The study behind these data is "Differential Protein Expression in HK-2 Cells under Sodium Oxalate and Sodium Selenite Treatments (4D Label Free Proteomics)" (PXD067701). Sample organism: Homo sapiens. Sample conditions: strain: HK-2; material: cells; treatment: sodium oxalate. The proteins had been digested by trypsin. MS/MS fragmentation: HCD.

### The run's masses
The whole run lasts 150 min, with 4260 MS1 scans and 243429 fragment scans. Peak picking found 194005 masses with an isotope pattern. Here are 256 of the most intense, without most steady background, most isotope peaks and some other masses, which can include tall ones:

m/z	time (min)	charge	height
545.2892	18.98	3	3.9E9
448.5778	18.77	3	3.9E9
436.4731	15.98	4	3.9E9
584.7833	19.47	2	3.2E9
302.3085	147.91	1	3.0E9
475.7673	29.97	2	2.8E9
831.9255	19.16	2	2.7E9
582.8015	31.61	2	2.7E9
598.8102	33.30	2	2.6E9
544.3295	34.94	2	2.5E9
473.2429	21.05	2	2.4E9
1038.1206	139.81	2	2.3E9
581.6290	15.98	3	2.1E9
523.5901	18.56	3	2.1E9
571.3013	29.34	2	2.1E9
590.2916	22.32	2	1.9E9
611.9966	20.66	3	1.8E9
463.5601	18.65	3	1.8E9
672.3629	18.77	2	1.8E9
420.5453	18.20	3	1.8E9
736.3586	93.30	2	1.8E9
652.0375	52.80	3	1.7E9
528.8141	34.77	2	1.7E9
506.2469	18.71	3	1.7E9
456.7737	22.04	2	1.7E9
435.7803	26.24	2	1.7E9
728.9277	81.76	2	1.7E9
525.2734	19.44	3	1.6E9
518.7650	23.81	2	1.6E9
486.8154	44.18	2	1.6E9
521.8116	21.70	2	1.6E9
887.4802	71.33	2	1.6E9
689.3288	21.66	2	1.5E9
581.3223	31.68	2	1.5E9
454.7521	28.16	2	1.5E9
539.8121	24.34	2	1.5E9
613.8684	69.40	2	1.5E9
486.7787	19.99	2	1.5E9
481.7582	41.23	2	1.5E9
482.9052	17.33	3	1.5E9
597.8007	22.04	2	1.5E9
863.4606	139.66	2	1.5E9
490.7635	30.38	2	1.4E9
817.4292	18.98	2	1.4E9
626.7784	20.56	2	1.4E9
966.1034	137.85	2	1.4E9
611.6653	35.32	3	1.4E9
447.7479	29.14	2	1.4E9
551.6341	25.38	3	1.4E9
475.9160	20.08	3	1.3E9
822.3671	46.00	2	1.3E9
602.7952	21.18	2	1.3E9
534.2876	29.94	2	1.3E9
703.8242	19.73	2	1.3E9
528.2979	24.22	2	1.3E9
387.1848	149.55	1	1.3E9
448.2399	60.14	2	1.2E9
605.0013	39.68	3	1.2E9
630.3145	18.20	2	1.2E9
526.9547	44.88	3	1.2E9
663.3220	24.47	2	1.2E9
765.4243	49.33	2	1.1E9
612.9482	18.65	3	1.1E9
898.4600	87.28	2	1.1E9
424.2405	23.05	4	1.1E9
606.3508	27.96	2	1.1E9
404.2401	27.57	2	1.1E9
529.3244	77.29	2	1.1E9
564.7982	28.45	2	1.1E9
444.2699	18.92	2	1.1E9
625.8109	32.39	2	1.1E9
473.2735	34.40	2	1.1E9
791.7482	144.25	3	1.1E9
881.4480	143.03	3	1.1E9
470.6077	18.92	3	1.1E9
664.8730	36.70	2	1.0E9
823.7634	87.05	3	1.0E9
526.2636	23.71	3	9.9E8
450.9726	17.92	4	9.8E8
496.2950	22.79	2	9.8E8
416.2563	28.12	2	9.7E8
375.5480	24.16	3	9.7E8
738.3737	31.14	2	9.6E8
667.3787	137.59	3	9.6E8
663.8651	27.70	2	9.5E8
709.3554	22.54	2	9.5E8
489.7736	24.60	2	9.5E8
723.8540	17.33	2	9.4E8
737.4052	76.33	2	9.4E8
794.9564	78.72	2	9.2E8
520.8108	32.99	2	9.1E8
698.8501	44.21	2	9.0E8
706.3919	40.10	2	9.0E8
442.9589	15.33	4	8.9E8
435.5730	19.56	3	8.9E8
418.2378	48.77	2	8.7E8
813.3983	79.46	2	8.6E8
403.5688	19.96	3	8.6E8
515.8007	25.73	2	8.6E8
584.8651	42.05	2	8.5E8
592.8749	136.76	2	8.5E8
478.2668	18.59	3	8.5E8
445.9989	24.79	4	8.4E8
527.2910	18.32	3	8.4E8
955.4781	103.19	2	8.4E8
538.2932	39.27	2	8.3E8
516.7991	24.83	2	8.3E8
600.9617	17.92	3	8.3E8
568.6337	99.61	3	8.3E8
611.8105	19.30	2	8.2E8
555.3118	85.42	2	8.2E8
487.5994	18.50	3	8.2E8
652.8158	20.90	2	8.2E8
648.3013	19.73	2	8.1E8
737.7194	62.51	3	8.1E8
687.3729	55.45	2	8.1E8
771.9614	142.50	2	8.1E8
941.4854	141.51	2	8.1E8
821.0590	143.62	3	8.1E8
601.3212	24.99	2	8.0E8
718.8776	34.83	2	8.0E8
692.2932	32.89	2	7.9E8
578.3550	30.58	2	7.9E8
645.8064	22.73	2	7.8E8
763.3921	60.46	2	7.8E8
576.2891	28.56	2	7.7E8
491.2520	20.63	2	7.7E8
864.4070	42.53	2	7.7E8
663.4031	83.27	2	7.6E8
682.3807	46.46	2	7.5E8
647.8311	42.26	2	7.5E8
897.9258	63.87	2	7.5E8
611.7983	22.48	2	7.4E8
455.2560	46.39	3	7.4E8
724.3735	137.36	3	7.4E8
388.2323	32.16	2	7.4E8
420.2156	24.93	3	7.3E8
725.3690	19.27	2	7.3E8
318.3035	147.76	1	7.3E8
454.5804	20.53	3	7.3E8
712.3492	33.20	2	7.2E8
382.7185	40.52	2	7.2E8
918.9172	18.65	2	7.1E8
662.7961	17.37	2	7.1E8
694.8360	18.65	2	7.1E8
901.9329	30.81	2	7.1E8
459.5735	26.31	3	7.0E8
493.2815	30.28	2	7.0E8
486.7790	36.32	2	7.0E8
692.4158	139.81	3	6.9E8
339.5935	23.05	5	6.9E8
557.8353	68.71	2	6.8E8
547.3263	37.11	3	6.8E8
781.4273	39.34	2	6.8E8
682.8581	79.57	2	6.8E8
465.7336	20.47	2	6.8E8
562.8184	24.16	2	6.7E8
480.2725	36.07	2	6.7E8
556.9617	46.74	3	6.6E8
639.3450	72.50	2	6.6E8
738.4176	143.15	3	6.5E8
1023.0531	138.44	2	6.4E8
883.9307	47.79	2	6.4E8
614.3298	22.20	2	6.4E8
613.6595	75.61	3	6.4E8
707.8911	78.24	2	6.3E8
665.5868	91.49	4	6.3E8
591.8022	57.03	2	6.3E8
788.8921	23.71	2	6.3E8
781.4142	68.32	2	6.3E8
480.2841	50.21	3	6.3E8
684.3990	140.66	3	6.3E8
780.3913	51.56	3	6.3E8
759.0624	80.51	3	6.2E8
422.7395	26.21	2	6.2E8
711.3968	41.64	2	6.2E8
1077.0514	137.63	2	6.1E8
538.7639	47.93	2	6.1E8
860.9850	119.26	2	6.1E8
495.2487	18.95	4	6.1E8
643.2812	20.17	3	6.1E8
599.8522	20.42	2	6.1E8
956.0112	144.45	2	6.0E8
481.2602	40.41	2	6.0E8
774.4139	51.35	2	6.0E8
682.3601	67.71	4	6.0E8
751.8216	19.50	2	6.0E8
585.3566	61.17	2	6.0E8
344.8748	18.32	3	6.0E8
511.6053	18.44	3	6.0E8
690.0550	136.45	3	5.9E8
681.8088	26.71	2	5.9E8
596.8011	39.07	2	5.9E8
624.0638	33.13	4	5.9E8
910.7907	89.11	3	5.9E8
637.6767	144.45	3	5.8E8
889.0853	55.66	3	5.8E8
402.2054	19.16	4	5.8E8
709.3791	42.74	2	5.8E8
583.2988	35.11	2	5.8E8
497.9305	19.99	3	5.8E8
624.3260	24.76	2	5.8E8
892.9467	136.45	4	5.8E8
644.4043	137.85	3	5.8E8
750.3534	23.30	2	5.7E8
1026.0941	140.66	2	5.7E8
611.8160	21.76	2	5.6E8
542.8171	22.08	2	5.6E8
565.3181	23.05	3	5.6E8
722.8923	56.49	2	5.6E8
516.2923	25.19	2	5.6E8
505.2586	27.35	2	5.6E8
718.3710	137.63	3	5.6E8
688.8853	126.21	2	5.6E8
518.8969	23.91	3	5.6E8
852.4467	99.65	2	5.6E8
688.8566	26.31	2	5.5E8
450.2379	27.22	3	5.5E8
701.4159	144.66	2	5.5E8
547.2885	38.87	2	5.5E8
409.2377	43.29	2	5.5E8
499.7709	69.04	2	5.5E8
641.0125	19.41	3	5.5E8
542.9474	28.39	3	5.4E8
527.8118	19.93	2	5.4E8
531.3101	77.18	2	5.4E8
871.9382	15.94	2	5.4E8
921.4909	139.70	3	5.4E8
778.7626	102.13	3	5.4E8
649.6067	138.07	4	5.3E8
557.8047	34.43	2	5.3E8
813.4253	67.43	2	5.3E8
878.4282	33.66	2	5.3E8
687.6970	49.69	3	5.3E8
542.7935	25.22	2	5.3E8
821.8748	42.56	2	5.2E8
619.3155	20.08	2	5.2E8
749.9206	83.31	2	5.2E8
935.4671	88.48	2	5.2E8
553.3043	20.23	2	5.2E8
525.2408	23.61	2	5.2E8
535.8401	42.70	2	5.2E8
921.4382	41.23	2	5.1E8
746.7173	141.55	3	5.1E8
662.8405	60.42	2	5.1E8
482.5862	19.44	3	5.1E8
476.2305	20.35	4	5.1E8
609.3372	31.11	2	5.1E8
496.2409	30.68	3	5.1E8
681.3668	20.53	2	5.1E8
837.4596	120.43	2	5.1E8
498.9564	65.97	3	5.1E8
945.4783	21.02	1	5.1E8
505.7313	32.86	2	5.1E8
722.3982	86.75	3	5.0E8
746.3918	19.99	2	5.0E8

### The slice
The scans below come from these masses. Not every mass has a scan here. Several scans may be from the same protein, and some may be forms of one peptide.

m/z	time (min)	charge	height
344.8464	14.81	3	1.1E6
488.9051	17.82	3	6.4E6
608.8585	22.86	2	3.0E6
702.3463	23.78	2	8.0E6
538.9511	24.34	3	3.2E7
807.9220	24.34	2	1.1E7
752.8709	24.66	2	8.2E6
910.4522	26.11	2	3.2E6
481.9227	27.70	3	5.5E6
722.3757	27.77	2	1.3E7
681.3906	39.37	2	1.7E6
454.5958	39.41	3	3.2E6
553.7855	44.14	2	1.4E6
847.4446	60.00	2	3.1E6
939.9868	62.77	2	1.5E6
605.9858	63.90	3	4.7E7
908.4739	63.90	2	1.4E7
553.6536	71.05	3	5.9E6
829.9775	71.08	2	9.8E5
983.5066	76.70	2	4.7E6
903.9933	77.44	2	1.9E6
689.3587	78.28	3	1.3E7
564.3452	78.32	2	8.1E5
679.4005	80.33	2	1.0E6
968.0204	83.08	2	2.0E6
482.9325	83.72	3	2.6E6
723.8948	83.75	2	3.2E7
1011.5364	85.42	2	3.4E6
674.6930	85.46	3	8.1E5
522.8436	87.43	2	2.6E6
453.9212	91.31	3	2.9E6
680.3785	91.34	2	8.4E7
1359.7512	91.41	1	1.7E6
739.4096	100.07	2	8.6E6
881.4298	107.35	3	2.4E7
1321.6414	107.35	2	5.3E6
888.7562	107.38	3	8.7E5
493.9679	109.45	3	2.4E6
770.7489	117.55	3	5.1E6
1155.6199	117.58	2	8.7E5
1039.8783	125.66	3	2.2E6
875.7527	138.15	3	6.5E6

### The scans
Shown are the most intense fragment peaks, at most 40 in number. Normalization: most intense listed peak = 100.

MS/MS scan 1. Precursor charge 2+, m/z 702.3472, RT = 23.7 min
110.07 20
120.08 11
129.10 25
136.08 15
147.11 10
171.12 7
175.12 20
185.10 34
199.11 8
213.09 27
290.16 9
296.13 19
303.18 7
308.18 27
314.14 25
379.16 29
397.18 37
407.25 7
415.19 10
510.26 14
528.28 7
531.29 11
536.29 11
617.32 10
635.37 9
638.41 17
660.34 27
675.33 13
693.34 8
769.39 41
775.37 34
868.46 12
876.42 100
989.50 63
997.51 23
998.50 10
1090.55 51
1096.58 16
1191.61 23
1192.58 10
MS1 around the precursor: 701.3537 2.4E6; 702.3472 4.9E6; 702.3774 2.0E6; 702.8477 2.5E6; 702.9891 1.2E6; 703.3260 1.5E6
Fragment matches:
175.12: y1
531.29: y4
660.34: y5
775.37: y6
876.42: y7
989.50: y8
1090.55: y9
1191.61: y10
213.09: b2
314.14: b3
415.19: b4
528.28: b5
296.13: b3-H2O
397.18: b4-H2O
510.26: b5-H2O
185.10: a2
693.34: precursor-H2O++
171.12: internal PT-CO
199.11: internal PT
Top candidate: DPTTLTDEEINR, firm
From: C-1-tetrahydrofolate synthase, cytoplasmic (MTHFD1, P11586)

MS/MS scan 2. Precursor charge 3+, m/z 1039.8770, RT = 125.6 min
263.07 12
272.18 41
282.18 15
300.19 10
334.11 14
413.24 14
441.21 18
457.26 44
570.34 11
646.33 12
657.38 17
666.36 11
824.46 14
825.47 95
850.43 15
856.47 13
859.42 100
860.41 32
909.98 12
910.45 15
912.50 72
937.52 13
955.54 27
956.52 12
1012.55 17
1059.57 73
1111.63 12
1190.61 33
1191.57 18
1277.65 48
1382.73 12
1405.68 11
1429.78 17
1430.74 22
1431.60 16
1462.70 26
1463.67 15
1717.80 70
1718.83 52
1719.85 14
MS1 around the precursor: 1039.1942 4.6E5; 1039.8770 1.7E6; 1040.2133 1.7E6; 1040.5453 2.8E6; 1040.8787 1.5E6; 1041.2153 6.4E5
Fragment matches:
272.18: y2
457.26: y4
570.34: y5
657.38: y6
825.47: y8
413.24: y8++
912.50: y9
1059.57: y10
1190.61: y11
1277.65: y12
1405.68: y13
1462.70: y14
859.42: y17++
300.19: b3
646.33: b6
856.47: b8
955.54: b9
1012.55: b10
1111.63: b11
850.43: y17-H2O++
282.18: b3-H2O
937.52: b9-H2O
1382.73: b14-H2O
441.21: internal PGTGQ
Top candidate: ISVMQSPLVGVTSTPGTGQSMFSPASIGQPR, firm
From: Nucleoporin NUP35 (NUP35, Q8NFH5)

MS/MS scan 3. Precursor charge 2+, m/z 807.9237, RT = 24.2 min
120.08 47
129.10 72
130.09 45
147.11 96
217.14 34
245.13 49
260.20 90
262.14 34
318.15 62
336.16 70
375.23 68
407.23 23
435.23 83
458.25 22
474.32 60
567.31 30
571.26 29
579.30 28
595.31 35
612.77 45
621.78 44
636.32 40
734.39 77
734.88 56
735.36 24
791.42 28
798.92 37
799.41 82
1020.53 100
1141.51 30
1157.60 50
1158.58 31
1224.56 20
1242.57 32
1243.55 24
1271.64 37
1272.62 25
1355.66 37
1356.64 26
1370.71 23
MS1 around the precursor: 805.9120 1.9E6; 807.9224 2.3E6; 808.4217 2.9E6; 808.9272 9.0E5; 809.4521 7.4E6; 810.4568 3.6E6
Fragment matches:
147.11: y1
260.20: y2
1020.53: y10
1157.60: y11
579.30: y11++
1271.64: y12
636.32: y12++
1370.71: y13
734.39: y14++
245.13: b2
458.25: b4
595.31: b5
1141.51: b11
571.26: b11++
1242.57: b12
621.78: b12++
1355.66: b13
734.88: b14++
129.10: y1-H2O
130.09: y1-NH3
1224.56: b12-H2O
612.77: b12-H2O++
217.14: a2
567.31: a5
798.92: precursor-H2O++
799.41: precursor-NH3++
120.08: imm F
Top candidate: FPVNHGASSEDTLLK, firm
From: Ubiquitin carboxyl-terminal hydrolase isozyme L1 (UCHL1, P09936)

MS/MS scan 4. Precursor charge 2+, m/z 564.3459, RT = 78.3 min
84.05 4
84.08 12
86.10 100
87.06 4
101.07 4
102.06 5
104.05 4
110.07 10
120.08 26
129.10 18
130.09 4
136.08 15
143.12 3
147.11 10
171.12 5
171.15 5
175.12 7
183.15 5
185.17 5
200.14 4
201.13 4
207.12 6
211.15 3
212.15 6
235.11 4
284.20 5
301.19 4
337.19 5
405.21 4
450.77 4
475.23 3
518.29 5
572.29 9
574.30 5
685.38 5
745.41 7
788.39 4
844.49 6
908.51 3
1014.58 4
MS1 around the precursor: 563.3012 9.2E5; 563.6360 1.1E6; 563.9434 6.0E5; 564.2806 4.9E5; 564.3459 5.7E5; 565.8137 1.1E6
Fragment matches:
147.11: y1
405.21: y3
518.29: y4
745.41: y6
844.49: y7
1014.58: y9
171.12: b2
284.20: b3
129.10: y1-H2O
130.09: y1-NH3
143.12: a2
84.05: imm E-H2O
84.08: imm K-NH3
86.10: imm L/I
87.06: imm N
102.06: imm E
Top candidate: LGLVNIIEEK, firm
From: U2 snRNP-associated SURP motif-containing protein (U2SURP, O15042)

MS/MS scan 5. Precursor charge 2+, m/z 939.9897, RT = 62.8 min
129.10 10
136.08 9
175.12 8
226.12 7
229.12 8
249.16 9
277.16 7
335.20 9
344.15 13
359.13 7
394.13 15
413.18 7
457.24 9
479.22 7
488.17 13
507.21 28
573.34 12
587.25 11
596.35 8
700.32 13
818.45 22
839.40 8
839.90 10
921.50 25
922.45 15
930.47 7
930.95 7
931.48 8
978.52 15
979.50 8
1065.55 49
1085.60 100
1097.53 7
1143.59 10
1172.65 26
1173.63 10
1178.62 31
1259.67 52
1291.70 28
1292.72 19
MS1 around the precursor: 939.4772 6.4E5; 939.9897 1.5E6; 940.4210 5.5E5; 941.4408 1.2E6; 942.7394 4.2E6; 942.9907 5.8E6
Fragment matches:
175.12: y1
573.34: y5
818.45: y8
1085.60: y11
1172.65: y12
1259.67: y13
277.16: b2
507.21: b4
249.16: a2
479.22: a4
931.48: precursor-NH3++
394.13: internal YDD
136.08: imm Y
Top candidate: IYDDISSPGLGSTPLTSR, good
From: Nucleoporin NUP35 (NUP35, Q8NFH5)

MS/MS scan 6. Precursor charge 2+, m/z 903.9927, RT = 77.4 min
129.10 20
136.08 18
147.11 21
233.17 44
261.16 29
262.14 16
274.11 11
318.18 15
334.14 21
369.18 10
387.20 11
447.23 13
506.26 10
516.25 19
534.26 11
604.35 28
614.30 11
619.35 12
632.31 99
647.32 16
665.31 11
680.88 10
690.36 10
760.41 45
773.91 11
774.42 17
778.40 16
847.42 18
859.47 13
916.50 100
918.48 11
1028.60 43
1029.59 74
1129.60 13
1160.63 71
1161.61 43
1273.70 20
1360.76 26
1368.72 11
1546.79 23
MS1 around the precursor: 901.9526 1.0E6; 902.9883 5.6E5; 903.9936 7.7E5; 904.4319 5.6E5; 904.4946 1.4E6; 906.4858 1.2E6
Fragment matches:
147.11: y1
262.14: y2
632.31: y5
760.41: y6
859.47: y7
916.50: y8
1029.59: y9
1160.63: y10
1273.70: y11
1360.76: y12
680.88: y12++
1546.79: y14
773.91: y14++
847.42: y15++
261.16: b2
318.18: b3
447.23: b4
534.26: b5
778.40: b7
129.10: y1-H2O
614.30: y5-H2O
516.25: b5-H2O
233.17: a2
506.26: a5
274.11: internal GES
334.14: internal FGE
Top candidate: IFGESIMIGVKPC[+57.0215]IDK, firm
From: Nucleoporin NUP35 (NUP35, Q8NFH5)

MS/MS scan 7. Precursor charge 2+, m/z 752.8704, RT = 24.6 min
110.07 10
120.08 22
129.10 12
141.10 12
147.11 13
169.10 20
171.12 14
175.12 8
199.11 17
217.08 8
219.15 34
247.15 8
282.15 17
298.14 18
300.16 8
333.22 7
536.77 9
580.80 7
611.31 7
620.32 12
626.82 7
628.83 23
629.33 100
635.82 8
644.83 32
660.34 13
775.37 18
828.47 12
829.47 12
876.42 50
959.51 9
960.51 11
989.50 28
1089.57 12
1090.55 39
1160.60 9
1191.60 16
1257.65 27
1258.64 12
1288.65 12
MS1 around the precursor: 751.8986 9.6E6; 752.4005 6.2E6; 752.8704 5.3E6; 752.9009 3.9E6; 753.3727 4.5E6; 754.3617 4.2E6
Against scan 1, the neutral mass is about 101.05 Da heavier. The peaks in common include scan 1's y1, y5, y6, y7, y8, y9 and y10.
Fragment matches:
175.12: y1
660.34: y5
775.37: y6
876.42: y7
989.50: y8
1090.55: y9
1191.60: y10
1288.65: y11
644.83: y11++
217.08: b2
536.77: y9-H2O++
635.82: y11-H2O++
611.31: b6-H2O
282.15: internal PTT-H2O
300.16: internal PTT
Top candidate: TDPTTLTDEEINR, firm
From: C-1-tetrahydrofolate synthase, cytoplasmic (MTHFD1, P11586)

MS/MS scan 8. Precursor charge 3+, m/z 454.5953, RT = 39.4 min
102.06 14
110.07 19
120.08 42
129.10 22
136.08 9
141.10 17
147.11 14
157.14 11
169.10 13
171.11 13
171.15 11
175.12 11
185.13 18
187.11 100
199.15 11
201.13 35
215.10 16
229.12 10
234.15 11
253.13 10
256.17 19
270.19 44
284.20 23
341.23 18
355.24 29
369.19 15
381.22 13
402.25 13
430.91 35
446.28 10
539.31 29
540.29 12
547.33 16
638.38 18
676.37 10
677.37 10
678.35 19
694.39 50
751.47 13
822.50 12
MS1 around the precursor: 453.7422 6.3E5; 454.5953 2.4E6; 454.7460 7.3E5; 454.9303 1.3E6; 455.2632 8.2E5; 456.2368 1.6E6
Fragment matches:
175.12: y1
402.25: y3
539.31: y4
638.38: y5
751.47: y6
822.50: y7
430.91: y11+++
169.10: b2
141.10: a2
102.06: imm E
110.07: imm H
Top candidate: APEELALVHNLR, firm
From: Small ribosomal subunit protein mS29 (DAP3, P51398)

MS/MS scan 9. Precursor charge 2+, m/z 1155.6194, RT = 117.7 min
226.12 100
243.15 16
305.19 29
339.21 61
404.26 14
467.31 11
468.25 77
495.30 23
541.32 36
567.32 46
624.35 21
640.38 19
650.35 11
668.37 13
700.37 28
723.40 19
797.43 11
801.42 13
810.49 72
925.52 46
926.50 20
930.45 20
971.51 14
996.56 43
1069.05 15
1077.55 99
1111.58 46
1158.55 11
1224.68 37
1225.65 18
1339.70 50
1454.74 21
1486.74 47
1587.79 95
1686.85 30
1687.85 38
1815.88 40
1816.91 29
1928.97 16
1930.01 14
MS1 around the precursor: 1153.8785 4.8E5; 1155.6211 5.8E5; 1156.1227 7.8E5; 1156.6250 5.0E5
Fragment matches:
305.19: y3
404.26: y4
541.32: y5
640.38: y6
810.49: y8
925.52: y9
996.56: y10
1111.58: y11
1224.68: y12
1339.70: y13
1486.74: y14
1587.79: y15
1686.85: y16
1928.97: y18
1077.55: y20++
495.30: b5
624.35: b6
723.40: b7
971.51: b9
1069.05: y20-NH3++
226.12: internal PQ
339.21: internal PQI
468.25: internal PQIE
668.37: internal PQIEVT
1687.85: y16 13C
Top candidate: GVPQIEVTFDIDAN[+0.9840]GIVHVSAK, firm
From: Stress-70 protein, mitochondrial (HSPA9, P38646)

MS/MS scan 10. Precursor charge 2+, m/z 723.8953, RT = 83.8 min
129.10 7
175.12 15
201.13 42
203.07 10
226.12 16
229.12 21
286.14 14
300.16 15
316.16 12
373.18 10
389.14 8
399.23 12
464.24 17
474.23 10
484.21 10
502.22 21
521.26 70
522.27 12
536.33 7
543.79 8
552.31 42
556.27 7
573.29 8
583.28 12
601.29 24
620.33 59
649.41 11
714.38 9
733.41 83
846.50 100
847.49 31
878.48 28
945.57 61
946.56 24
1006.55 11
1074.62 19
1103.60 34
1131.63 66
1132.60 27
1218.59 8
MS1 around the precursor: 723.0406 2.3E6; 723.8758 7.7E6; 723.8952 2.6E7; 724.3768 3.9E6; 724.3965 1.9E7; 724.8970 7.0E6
Fragment matches:
175.12: y1
464.24: y4
521.26: y5
620.33: y6
733.41: y7
846.50: y8
945.57: y9
1074.62: y10
1131.63: y11
203.07: b2
316.16: b3
373.18: b4
502.22: b5
601.29: b6
714.38: b7
484.21: b5-H2O
583.28: b6-H2O
474.23: a5
573.29: a6
201.13: internal DI-CO
229.12: internal DI
286.14: internal DIG
300.16: internal IGE
Top candidate: SDIGEVILVGGMTR, firm
From: Stress-70 protein, mitochondrial (HSPA9, P38646)

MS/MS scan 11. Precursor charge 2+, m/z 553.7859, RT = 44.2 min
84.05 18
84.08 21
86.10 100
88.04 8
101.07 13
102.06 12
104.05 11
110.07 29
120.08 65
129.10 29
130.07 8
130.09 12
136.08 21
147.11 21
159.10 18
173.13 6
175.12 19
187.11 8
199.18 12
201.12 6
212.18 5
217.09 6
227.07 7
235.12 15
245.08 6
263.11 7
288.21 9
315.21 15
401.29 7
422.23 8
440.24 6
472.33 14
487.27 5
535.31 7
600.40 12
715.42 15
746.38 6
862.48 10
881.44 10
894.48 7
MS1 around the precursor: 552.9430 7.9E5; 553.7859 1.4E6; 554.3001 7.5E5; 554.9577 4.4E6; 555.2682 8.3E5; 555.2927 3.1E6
Fragment matches:
175.12: y1
288.21: y2
401.29: y3
472.33: y4
600.40: y5
715.42: y6
862.48: y7
245.08: b2
227.07: b2-H2O
102.06: a1
217.09: a2
263.11: internal DF
84.05: imm E-H2O
86.10: imm L/I
88.04: imm D
101.07: imm Q
120.08: imm F
Top candidate: EDFDQALLR, firm
From: Stress-70 protein, mitochondrial (HSPA9, P38646)

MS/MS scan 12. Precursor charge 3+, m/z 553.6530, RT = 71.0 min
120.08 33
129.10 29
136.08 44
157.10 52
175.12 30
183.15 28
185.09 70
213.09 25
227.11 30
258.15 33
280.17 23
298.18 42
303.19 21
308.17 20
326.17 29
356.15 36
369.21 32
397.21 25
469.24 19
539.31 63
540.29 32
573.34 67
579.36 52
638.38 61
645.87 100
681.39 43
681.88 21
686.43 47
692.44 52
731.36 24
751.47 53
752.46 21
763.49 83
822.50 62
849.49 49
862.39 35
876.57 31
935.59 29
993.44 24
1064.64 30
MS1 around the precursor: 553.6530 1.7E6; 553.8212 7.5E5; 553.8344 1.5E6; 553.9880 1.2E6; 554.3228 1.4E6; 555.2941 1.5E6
Compared with scan 8, the neutral mass is about 297.17 Da heavier. The peaks in common include scan 8's y1, y4, y5, y6 and y7.
Fragment matches:
175.12: y1
539.31: y4
638.38: y5
751.47: y6
822.50: y7
935.59: y8
1064.64: y9
645.87: y11++
681.39: y12++
185.09: b2
298.18: b3
369.21: b4
280.17: b3-H2O
157.10: a2
227.11: internal PE
356.15: internal PEE
469.24: internal PEEL
Top candidate: SPIAPEELALVHNLR, firm
From: Small ribosomal subunit protein mS29 (DAP3, P51398)

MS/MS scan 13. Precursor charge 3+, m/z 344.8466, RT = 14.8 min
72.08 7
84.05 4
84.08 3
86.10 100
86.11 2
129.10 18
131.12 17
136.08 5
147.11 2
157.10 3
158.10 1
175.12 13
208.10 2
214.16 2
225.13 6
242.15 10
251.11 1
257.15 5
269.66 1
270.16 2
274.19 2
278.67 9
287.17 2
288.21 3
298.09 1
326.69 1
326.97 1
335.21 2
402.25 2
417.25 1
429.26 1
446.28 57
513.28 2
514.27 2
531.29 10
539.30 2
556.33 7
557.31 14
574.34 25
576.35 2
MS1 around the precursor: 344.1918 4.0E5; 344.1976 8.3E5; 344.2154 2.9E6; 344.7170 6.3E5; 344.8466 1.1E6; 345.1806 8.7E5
Fragment matches: no ion series assigned
Top candidate: unknown

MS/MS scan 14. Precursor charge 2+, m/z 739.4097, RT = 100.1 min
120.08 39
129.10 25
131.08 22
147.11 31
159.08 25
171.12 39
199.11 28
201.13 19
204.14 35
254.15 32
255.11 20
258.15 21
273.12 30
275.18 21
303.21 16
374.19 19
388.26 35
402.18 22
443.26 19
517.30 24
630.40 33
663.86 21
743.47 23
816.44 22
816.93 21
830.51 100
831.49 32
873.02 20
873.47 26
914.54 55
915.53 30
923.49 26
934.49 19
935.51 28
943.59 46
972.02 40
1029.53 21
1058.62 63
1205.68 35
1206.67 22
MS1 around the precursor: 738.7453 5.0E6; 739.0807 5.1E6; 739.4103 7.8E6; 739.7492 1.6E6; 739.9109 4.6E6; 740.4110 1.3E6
Fragment matches:
147.11: y1
275.18: y2
388.26: y3
517.30: y4
630.40: y5
743.47: y6
830.51: y7
943.59: y8
1058.62: y9
1205.68: y10
273.12: b4
129.10: y1-H2O
258.15: y2-NH3
255.11: b4-H2O
402.18: b5-H2O
131.08: internal GT-CO
159.08: internal GT
201.13: internal IS
443.26: internal SILE
120.08: imm F
Top candidate: GGGTFDISILEIQK, firm
From: Stress-70 protein, mitochondrial (HSPA9, P38646)

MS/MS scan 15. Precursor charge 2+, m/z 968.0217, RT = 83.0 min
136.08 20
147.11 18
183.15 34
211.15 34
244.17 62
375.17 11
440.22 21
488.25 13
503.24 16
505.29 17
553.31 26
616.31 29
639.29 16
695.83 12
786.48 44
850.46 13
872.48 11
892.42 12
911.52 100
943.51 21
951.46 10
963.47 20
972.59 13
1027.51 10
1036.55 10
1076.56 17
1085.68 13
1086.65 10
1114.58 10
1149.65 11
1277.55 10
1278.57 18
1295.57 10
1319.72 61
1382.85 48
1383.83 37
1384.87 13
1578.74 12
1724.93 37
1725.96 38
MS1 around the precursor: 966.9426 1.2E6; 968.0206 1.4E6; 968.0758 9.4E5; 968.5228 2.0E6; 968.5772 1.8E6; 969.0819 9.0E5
Fragment matches:
147.11: y1
244.17: y2
1319.72: y12
211.15: b2
488.25: b4
616.31: b5
1295.57: b11
1578.74: b14
1277.55: b11-H2O
1278.57: b11-NH3
183.15: a2
375.17: internal PYN
136.08: imm Y
Top candidate: LPYNQPGTC[+57.0215]YTLVALPK, fair
From: Coatomer subunit gamma-1 (COPG1, Q9Y678), if the peptide is right

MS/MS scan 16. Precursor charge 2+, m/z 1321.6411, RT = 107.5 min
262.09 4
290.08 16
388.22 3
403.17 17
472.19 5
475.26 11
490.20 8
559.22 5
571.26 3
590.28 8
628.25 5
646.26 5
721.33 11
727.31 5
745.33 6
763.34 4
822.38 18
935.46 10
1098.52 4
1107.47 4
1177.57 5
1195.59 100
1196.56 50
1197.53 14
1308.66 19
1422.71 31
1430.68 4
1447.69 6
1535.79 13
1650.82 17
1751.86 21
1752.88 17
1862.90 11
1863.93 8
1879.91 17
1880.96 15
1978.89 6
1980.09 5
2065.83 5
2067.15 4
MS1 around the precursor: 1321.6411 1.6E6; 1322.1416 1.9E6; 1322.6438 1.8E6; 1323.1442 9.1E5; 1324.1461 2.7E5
Fragment matches:
388.22: y4
475.26: y5
590.28: y6
721.33: y7
822.38: y8
935.46: y9
1098.52: y10
1195.59: y11
1308.66: y12
1422.71: y13
1535.79: y14
1650.82: y15
1751.86: y16
1879.91: y17
290.08: b2
403.17: b3
490.20: b4
763.34: b7
1107.47: b10
1447.69: b13
1177.57: y11-H2O
1862.90: y17-NH3
472.19: b4-H2O
559.22: b5-H2O
646.26: b6-H2O
745.33: b7-H2O
1430.68: b13-NH3
262.09: a2
Top candidate: C[+57.0215]ELSSSVQTDINLPYLTMDSSGPK, firm
From: Stress-70 protein, mitochondrial (HSPA9, P38646)

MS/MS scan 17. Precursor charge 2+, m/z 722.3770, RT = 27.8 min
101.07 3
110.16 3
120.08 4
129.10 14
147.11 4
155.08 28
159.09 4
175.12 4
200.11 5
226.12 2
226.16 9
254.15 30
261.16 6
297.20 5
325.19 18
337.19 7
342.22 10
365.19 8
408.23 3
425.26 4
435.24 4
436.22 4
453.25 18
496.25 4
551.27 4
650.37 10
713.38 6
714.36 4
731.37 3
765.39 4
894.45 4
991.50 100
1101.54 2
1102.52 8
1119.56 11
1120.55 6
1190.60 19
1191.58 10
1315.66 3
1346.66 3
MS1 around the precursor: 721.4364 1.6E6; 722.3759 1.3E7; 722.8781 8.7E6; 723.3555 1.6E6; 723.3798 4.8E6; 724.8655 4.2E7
Fragment matches:
175.12: y1
650.37: y5
765.39: y6
894.45: y7
991.50: y8
496.25: y8++
1119.56: y9
1190.60: y10
155.08: b2
254.15: b3
325.19: b4
453.25: b5
1101.54: y9-H2O
551.27: y9-H2O++
435.24: b5-H2O
436.22: b5-NH3
297.20: a4
425.26: a5
713.38: precursor-H2O++
200.11: internal AQ
101.07: imm Q
120.08: imm F
Top candidate: PGVAQPEDTVQFR, good

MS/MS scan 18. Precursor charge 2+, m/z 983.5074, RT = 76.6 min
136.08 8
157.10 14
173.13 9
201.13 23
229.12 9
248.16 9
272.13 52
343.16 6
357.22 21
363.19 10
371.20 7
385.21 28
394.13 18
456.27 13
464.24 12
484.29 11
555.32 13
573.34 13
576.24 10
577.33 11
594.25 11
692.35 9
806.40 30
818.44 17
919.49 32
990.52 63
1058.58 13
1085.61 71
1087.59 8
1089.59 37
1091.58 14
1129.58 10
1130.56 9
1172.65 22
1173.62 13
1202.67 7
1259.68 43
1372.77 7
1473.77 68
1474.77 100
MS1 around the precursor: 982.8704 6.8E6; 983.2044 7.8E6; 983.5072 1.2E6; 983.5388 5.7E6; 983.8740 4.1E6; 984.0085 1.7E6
Compared with scan 5, this peptide measures about 87.04 Da heavier. Shared peaks include that scan's y5, y8, y11, y12 and y13. Moved by the same mass: that scan's b4 to 594.25 (b5 here).
Fragment matches:
363.19: y3
573.34: y5
818.44: y8
1085.61: y11
1172.65: y12
1259.68: y13
1372.77: y14
201.13: b2
594.25: b5
555.32: y5-H2O
576.24: b5-H2O
1130.56: b11-H2O
173.13: a2
272.13: internal SSP
343.16: internal GSTP
385.21: internal ISSP
394.13: internal YDD
136.08: imm Y
Top candidate: SIYDDISSPGLGSTPLTSR, good
From: Nucleoporin NUP35 (NUP35, Q8NFH5)

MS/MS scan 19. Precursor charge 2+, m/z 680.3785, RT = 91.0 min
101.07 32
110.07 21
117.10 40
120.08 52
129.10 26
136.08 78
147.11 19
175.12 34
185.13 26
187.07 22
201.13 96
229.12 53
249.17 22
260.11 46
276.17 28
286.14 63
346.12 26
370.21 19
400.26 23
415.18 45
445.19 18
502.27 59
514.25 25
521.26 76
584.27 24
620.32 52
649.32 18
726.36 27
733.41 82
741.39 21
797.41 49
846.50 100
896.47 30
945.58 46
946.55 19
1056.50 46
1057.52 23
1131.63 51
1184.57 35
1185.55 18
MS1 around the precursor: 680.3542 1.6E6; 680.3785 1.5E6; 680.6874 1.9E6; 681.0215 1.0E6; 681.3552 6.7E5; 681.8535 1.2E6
Compared with scan 10, the neutral mass is about 87.03 Da lighter. Shared peaks include scan 10's y1, y5, y6, y7, y8 and y11. Shifted by that mass: scan 10's b3 to 229.12 (b2 here), b4 to 286.14 (b3 here), b5 to 415.18 (b4 here), b6 to 514.25 (b5 here).
Fragment matches:
175.12: y1
276.17: y2
521.26: y5
620.32: y6
733.41: y7
846.50: y8
1131.63: y11
229.12: b2
286.14: b3
415.18: b4
514.25: b5
201.13: a2
187.07: internal GE
Top candidate: DIGEVILVGGMTR, firm
From: Stress-70 protein, mitochondrial (HSPA9, P38646)

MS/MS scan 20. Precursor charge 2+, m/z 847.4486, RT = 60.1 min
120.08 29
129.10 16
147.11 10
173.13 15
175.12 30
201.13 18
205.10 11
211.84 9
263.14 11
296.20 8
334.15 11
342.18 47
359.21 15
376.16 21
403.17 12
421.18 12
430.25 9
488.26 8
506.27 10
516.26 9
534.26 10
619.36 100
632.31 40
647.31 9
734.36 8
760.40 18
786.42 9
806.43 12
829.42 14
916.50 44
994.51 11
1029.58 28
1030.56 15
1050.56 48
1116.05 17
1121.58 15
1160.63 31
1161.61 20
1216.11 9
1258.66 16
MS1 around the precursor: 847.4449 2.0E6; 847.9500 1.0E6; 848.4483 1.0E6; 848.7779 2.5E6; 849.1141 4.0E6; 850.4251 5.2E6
Relative to scan 6, the neutral mass is about 113.09 Da lighter. The peaks in common include scan 6's y1, y5, y6, y8, y9 and y10. Moved by the same mass: scan 6's b3 to 205.10 (b2 here), b4 to 334.15 (b3 here), b5 to 421.18 (b4 here).
Fragment matches:
147.11: y1
632.31: y5
760.40: y6
430.25: y7++
916.50: y8
1029.58: y9
1160.63: y10
205.10: b2
334.15: b3
421.18: b4
534.26: b5
129.10: y1-H2O
403.17: b4-H2O
516.26: b5-H2O
506.27: a5
120.08: imm F
Top candidate: FGESIMIGVKPC[+57.0215]IDK, firm
From: Nucleoporin NUP35 (NUP35, Q8NFH5)

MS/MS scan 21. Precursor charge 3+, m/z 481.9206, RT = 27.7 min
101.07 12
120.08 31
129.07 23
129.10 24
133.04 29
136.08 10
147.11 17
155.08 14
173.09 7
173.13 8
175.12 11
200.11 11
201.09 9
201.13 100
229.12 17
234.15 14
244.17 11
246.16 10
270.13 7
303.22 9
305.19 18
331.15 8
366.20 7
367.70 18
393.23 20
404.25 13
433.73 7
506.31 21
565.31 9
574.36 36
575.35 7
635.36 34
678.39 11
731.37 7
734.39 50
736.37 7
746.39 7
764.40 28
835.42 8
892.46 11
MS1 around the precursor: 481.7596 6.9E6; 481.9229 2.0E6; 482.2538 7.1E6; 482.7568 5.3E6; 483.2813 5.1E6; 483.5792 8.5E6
Fragment matches: no ion series assigned
Top candidate: unidentified

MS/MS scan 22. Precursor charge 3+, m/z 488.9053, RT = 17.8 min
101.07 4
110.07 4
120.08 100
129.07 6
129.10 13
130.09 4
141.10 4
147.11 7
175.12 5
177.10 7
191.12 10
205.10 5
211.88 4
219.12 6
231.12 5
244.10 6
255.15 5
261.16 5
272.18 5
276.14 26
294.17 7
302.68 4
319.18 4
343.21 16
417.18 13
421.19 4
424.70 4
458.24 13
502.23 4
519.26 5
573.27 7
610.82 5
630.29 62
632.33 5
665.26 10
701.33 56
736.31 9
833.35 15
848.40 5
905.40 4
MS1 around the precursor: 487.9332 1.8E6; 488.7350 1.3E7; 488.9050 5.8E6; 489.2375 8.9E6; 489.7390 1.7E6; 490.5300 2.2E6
Fragment matches:
147.11: y1
261.16: y2
421.19: y3
665.26: y5
736.31: y6
833.35: y7
417.18: y7++
519.26: b4
458.24: b8++
129.10: y1-H2O
130.09: y1-NH3
502.23: b4-NH3
101.07: imm Q
120.08: imm F
Top candidate: FKDQLPADEC[+57.0215]NK, firm
From: Stress-70 protein, mitochondrial (HSPA9, P38646)

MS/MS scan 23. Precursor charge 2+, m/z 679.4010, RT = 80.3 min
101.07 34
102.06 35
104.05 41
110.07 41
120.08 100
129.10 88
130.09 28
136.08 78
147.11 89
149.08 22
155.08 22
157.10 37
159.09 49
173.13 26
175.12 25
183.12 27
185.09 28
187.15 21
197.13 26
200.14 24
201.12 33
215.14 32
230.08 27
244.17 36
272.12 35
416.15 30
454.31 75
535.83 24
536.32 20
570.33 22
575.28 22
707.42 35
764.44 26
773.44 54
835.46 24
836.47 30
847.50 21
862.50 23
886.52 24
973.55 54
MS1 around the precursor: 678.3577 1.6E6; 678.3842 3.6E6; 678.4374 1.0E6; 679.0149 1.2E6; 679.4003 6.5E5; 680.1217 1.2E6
Fragment matches:
454.31: y4
773.44: y7
886.52: y8
535.83: y10++
201.12: b2
129.10: y1-H2O
130.09: y1-NH3
570.33: y11-H2O++
183.12: b2-H2O
173.13: a2
120.08: imm F
Top candidate: LSSPSLAFTPPIK, fair
From: Nucleoporin NUP35 (NUP35, Q8NFH5), if the peptide is right

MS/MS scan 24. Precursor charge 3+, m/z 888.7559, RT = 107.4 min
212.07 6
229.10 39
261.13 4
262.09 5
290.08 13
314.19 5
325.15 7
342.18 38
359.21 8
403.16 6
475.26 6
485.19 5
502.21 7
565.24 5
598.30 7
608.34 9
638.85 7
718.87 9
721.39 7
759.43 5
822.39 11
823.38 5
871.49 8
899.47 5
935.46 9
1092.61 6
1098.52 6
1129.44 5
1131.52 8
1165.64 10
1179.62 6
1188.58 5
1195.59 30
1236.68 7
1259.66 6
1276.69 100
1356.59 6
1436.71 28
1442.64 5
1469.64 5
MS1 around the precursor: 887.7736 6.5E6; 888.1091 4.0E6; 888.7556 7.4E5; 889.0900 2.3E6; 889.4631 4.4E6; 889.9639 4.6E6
Fragment matches:
475.26: y5
822.39: y8
935.46: y9
1098.52: y10
1195.59: y11
598.30: y11++
1131.52: y21++
290.08: b2
403.16: b3
1129.44: b10
1356.59: b12
1469.64: b13
262.09: a2
Top candidate: C[+57.0215]ELSSSVQTDINLPYLTMDSSGPK with a sodium ion in place of a proton (+21.982 Da) (unlocalised), tentative
From: Stress-70 protein, mitochondrial (HSPA9, P38646), if the peptide is right

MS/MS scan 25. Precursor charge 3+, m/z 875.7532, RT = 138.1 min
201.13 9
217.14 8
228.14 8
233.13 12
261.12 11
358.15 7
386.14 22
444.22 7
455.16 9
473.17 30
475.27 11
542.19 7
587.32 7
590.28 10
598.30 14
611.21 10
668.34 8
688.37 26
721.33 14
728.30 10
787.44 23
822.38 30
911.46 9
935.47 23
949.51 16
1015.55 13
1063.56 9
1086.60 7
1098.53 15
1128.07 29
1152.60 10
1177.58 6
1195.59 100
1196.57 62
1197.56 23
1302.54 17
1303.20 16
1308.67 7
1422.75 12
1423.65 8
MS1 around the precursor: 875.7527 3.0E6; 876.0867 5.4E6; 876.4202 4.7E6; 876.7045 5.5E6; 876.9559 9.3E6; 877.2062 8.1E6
Fragment matches:
590.28: y6
721.33: y7
822.38: y8
935.47: y9
1098.53: y10
1195.59: y11
598.30: y11++
1308.67: y12
386.14: b3
473.17: b4
1177.58: y11-H2O
455.16: b4-H2O
542.19: b5-H2O
728.30: b7-H2O
358.15: a3
201.13: internal LS
228.14: internal VQ
233.13: internal PY-CO
261.12: internal PY
444.22: internal VQTD
Top candidate: C[+39.9949]ELSSSVQTDINLPYLTMDSSGPK, tentative
From: Stress-70 protein, mitochondrial (HSPA9, P38646), if the peptide is right

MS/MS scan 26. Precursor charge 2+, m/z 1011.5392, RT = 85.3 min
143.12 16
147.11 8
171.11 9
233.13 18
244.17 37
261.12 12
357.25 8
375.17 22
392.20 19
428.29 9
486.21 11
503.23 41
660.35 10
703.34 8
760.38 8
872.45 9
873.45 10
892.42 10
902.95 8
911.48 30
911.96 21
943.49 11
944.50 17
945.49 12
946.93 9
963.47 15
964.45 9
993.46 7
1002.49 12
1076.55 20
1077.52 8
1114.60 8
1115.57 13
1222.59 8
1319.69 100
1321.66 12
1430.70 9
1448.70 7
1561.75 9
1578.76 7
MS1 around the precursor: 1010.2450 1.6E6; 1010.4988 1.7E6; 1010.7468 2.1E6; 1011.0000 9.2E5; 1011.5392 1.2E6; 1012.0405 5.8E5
Fragment matches:
147.11: y1
244.17: y2
357.25: y3
428.29: y4
1319.69: y12
660.35: y12++
703.34: b6
902.95: y16-NH3++
375.17: internal PYN
Top candidate: SLPYNQPGTC[+57.0215]YTLVALPK, good
From: Coatomer subunit gamma-1 (COPG1, Q9Y678)

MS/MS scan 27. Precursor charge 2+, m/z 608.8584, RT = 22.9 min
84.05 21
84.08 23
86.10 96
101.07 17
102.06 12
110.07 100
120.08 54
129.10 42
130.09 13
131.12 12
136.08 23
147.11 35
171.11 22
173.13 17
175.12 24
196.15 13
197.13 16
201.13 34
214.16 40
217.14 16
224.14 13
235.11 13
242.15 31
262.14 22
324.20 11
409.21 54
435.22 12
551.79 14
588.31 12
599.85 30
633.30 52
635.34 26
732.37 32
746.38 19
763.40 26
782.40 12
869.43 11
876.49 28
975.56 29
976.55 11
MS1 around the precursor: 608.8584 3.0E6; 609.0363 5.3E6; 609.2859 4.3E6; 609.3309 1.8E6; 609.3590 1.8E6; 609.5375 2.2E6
Fragment matches:
147.11: y1
635.34: y7
763.40: y8
876.49: y9
975.56: y10
242.15: b2
129.10: y1-H2O
130.09: y1-NH3
746.38: y8-NH3
224.14: b2-H2O
101.07: a1
214.16: a2
599.85: precursor-H2O++
84.05: imm Q-NH3
84.08: imm K-NH3
86.10: imm L/I
Top candidate: QIVIQSSGGLSK, good
From: Stress-70 protein, mitochondrial (HSPA9, P38646)

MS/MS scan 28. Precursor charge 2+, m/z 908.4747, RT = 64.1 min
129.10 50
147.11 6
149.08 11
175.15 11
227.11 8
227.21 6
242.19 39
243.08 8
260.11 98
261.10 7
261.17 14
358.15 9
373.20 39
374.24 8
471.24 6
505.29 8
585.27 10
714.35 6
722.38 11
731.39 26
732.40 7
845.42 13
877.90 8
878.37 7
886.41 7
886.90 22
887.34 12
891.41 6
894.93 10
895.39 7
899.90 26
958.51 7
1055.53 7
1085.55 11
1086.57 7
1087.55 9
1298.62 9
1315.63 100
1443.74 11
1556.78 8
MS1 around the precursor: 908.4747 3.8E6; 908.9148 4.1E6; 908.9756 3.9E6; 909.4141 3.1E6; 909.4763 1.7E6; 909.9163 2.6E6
Fragment matches:
147.11: y1
374.24: y3
505.29: y4
731.39: y6
845.42: y7
958.51: y8
1087.55: y9
1315.63: y11
1443.74: y12
722.38: y12++
260.11: b2
373.20: b3
1085.55: b9
129.10: y1-H2O
714.35: y6-NH3
471.24: y8-NH3++
1298.62: y11-NH3
243.08: b2-NH3
227.11: internal PE
358.15: internal PME
585.27: internal PMEIN
Top candidate: MQLKPMEINPEMLNK, firm
From: Ubiquitin carboxyl-terminal hydrolase isozyme L1 (UCHL1, P09936)

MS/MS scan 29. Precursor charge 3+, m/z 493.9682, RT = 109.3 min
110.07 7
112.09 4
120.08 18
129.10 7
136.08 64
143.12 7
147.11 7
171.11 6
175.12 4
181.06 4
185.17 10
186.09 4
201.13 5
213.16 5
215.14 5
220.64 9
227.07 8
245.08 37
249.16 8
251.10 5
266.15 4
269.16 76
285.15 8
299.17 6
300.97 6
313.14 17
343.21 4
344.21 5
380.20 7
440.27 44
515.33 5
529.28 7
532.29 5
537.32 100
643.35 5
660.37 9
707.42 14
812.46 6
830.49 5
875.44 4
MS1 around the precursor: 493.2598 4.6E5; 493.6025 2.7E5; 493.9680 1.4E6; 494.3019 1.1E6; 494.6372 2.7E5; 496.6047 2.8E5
Fragment matches:
175.12: y1
343.21: y3
440.27: y4
220.64: y4++
537.32: y5
269.16: y5++
707.42: y7
171.11: b2
299.17: b3
660.37: b6
830.49: b8
529.28: b5-H2O
643.35: b6-NH3
812.46: b8-H2O
143.12: a2
186.09: internal GQ
266.15: internal PPA
112.09: imm R-NH3
120.08: imm F
Top candidate: LGQFTLIGIPPAPR, firm
From: Stress-70 protein, mitochondrial (HSPA9, P38646)

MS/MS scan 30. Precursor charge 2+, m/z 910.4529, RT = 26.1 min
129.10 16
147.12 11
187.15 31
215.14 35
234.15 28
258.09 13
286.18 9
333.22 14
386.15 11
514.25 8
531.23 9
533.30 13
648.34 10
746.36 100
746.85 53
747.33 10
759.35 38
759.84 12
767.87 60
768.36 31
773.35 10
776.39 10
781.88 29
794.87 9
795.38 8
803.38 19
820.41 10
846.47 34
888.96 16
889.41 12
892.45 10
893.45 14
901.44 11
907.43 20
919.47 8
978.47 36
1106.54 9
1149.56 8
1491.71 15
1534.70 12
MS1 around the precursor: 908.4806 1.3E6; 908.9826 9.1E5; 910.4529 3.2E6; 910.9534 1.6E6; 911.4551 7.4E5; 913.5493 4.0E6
Fragment matches:
147.12: y1
234.15: y2
333.22: y3
533.30: y5
648.34: y6
776.39: y7
907.43: y8
978.47: y9
1149.56: y10
1534.70: y13
767.87: y13++
803.38: y14++
215.14: b2
286.18: b3
129.10: y1-H2O
759.35: y7-NH3
889.41: y8-H2O
794.87: y14-NH3++
514.25: b9-NH3++
187.15: a2
901.44: precursor-H2O++
258.09: internal PC[+57.0215]
386.15: internal PC[+57.0215]Q
Top candidate: TIAPC[+57.0215]QK[+43.0058]AMQDAEVSK, good
From: Stress-70 protein, mitochondrial (HSPA9, P38646)

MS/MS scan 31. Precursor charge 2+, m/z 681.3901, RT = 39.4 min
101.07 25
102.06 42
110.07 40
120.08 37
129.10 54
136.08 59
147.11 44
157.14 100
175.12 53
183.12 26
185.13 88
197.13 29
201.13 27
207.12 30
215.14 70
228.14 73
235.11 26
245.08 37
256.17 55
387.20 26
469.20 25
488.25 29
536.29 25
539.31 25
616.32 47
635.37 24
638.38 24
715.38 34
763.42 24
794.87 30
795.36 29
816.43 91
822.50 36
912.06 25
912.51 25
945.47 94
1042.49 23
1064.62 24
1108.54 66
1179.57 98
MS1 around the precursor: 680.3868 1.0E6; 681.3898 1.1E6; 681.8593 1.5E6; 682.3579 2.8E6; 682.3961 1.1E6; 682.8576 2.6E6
Same neutral mass as scan 8, in a different charge state and at about the same time. Shared peaks include scan 8's y1, y4, y5 and y7.
Fragment matches:
175.12: y1
539.31: y4
638.38: y5
822.50: y7
1064.62: y9
102.06: imm E
110.07: imm H
Top candidate: APEELALVHNLR, fair
From: Small ribosomal subunit protein mS29 (DAP3, P51398), if the peptide is right

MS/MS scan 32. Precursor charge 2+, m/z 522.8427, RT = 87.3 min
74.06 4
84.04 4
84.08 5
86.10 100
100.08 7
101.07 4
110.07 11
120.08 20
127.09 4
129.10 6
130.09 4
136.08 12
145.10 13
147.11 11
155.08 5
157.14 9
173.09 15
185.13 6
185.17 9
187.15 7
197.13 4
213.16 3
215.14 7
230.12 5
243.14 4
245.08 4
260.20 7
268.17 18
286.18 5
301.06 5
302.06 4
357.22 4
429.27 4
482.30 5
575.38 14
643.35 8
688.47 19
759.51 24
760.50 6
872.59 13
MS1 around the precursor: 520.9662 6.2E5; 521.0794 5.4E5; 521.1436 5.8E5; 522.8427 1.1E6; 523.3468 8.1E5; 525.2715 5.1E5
Fragment matches:
147.11: y1
260.20: y2
575.38: y5
688.47: y6
759.51: y7
872.59: y8
173.09: b2
286.18: b3
357.22: b4
129.10: y1-H2O
130.09: y1-NH3
155.08: b2-H2O
268.17: b3-H2O
145.10: a2
157.14: internal LA-CO
185.13: internal LA
187.15: internal TL-CO
197.13: internal TL-H2O
215.14: internal TL
74.06: imm T
84.08: imm K-NH3
86.10: imm L/I
Top candidate: ATLAITTLLK, firm
From: Coatomer subunit gamma-1 (COPG1, Q9Y678) (or a close relative)

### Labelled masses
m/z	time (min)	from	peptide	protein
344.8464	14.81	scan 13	unlabelled	-
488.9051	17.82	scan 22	FKDQLPADEC[+57.0215]NK	HSPA9
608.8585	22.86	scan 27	QIVIQSSGGLSK	HSPA9
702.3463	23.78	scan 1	DPTTLTDEEINR	MTHFD1
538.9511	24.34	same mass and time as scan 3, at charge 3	FPVNHGASSEDTLLK	UCHL1
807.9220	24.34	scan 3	FPVNHGASSEDTLLK	UCHL1
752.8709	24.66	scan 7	TDPTTLTDEEINR	MTHFD1
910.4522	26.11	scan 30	TIAPC[+57.0215]QK[+43.0058]AMQDAEVSK	HSPA9
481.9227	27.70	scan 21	unlabelled	-
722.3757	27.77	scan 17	PGVAQPEDTVQFR	-
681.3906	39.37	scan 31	APEELALVHNLR (uncertain)	DAP3, if the peptide is right
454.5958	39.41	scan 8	APEELALVHNLR	DAP3
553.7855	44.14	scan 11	EDFDQALLR	HSPA9
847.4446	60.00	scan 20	FGESIMIGVKPC[+57.0215]IDK	NUP35
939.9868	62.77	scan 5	IYDDISSPGLGSTPLTSR	NUP35
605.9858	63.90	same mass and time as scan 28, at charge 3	MQLKPMEINPEMLNK	UCHL1
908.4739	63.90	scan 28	MQLKPMEINPEMLNK	UCHL1
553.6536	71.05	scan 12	SPIAPEELALVHNLR	DAP3
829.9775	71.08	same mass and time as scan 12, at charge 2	SPIAPEELALVHNLR	DAP3
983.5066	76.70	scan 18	SIYDDISSPGLGSTPLTSR	NUP35
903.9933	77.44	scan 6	IFGESIMIGVKPC[+57.0215]IDK	NUP35
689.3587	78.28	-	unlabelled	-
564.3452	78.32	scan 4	LGLVNIIEEK	U2SURP
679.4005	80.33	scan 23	LSSPSLAFTPPIK (uncertain)	NUP35, if the peptide is right
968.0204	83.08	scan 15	LPYNQPGTC[+57.0215]YTLVALPK (uncertain)	COPG1, if the peptide is right
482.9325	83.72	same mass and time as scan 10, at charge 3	SDIGEVILVGGMTR	HSPA9
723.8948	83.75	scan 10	SDIGEVILVGGMTR	HSPA9
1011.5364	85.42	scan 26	SLPYNQPGTC[+57.0215]YTLVALPK	COPG1
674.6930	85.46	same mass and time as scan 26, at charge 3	SLPYNQPGTC[+57.0215]YTLVALPK	COPG1
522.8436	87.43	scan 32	ATLAITTLLK	COPG1 (or a close relative)
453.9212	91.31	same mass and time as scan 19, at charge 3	DIGEVILVGGMTR	HSPA9
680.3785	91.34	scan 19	DIGEVILVGGMTR	HSPA9
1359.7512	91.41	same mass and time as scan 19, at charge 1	DIGEVILVGGMTR	HSPA9
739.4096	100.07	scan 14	GGGTFDISILEIQK	HSPA9
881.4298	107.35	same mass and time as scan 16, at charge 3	C[+57.0215]ELSSSVQTDINLPYLTMDSSGPK	HSPA9
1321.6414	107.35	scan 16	C[+57.0215]ELSSSVQTDINLPYLTMDSSGPK	HSPA9
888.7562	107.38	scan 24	C[+57.0215]ELSSSVQTDINLPYLTMDSSGPK, carrying a sodium ion in place of a proton (+21.982 Da) at an undetermined site (only a guess)	HSPA9, if the peptide is right
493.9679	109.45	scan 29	LGQFTLIGIPPAPR	HSPA9
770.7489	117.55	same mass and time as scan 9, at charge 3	GVPQIEVTFDIDAN[+0.9840]GIVHVSAK	HSPA9
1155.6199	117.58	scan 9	GVPQIEVTFDIDAN[+0.9840]GIVHVSAK	HSPA9
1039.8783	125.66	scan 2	ISVMQSPLVGVTSTPGTGQSMFSPASIGQPR	NUP35
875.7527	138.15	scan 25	C[+39.9949]ELSSSVQTDINLPYLTMDSSGPK (only a guess)	HSPA9, if the peptide is right

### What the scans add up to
- Scans 1 and 7: 2 peptides of C-1-tetrahydrofolate synthase, cytoplasmic (MTHFD1, P11586). These scans cover residues 505-517 of its 935 residues.
- Scans 2, 5, 6, 18 and 20: 5 peptides of Nucleoporin NUP35 (NUP35, Q8NFH5). These scans cover residues 93-111, 116-146 and 231-246 of its 326 residues. Scan 23 may belong here too.
- Scans 3 and 28: 2 peptides of Ubiquitin carboxyl-terminal hydrolase isozyme L1 (UCHL1, P09936). These scans cover residues 1-15 and 181-195 of its 223 residues.
- Scans 8 and 12: 2 peptides of Small ribosomal subunit protein mS29 (DAP3, P51398). These scans cover residues 280-294 of its 398 residues. Scan 31 may belong here too.
- Scans 9, 10, 11, 14, 16, 19, 22, 27, 29 and 30: 10 peptides of Stress-70 protein, mitochondrial (HSPA9, P38646). These scans cover residues 246-259, 276-284, 317-340, 362-391, 500-535, 544-555 and 599-610 of its 679 residues. Scans 24 and 25 may belong here too.
- Scans 26 and 32: 2 peptides of Coatomer subunit gamma-1 (COPG1, Q9Y678). These scans cover residues 341-350 and 697-714 of its 874 residues. 1 of the peptides could also come from a close relative. Scan 15 may belong here too.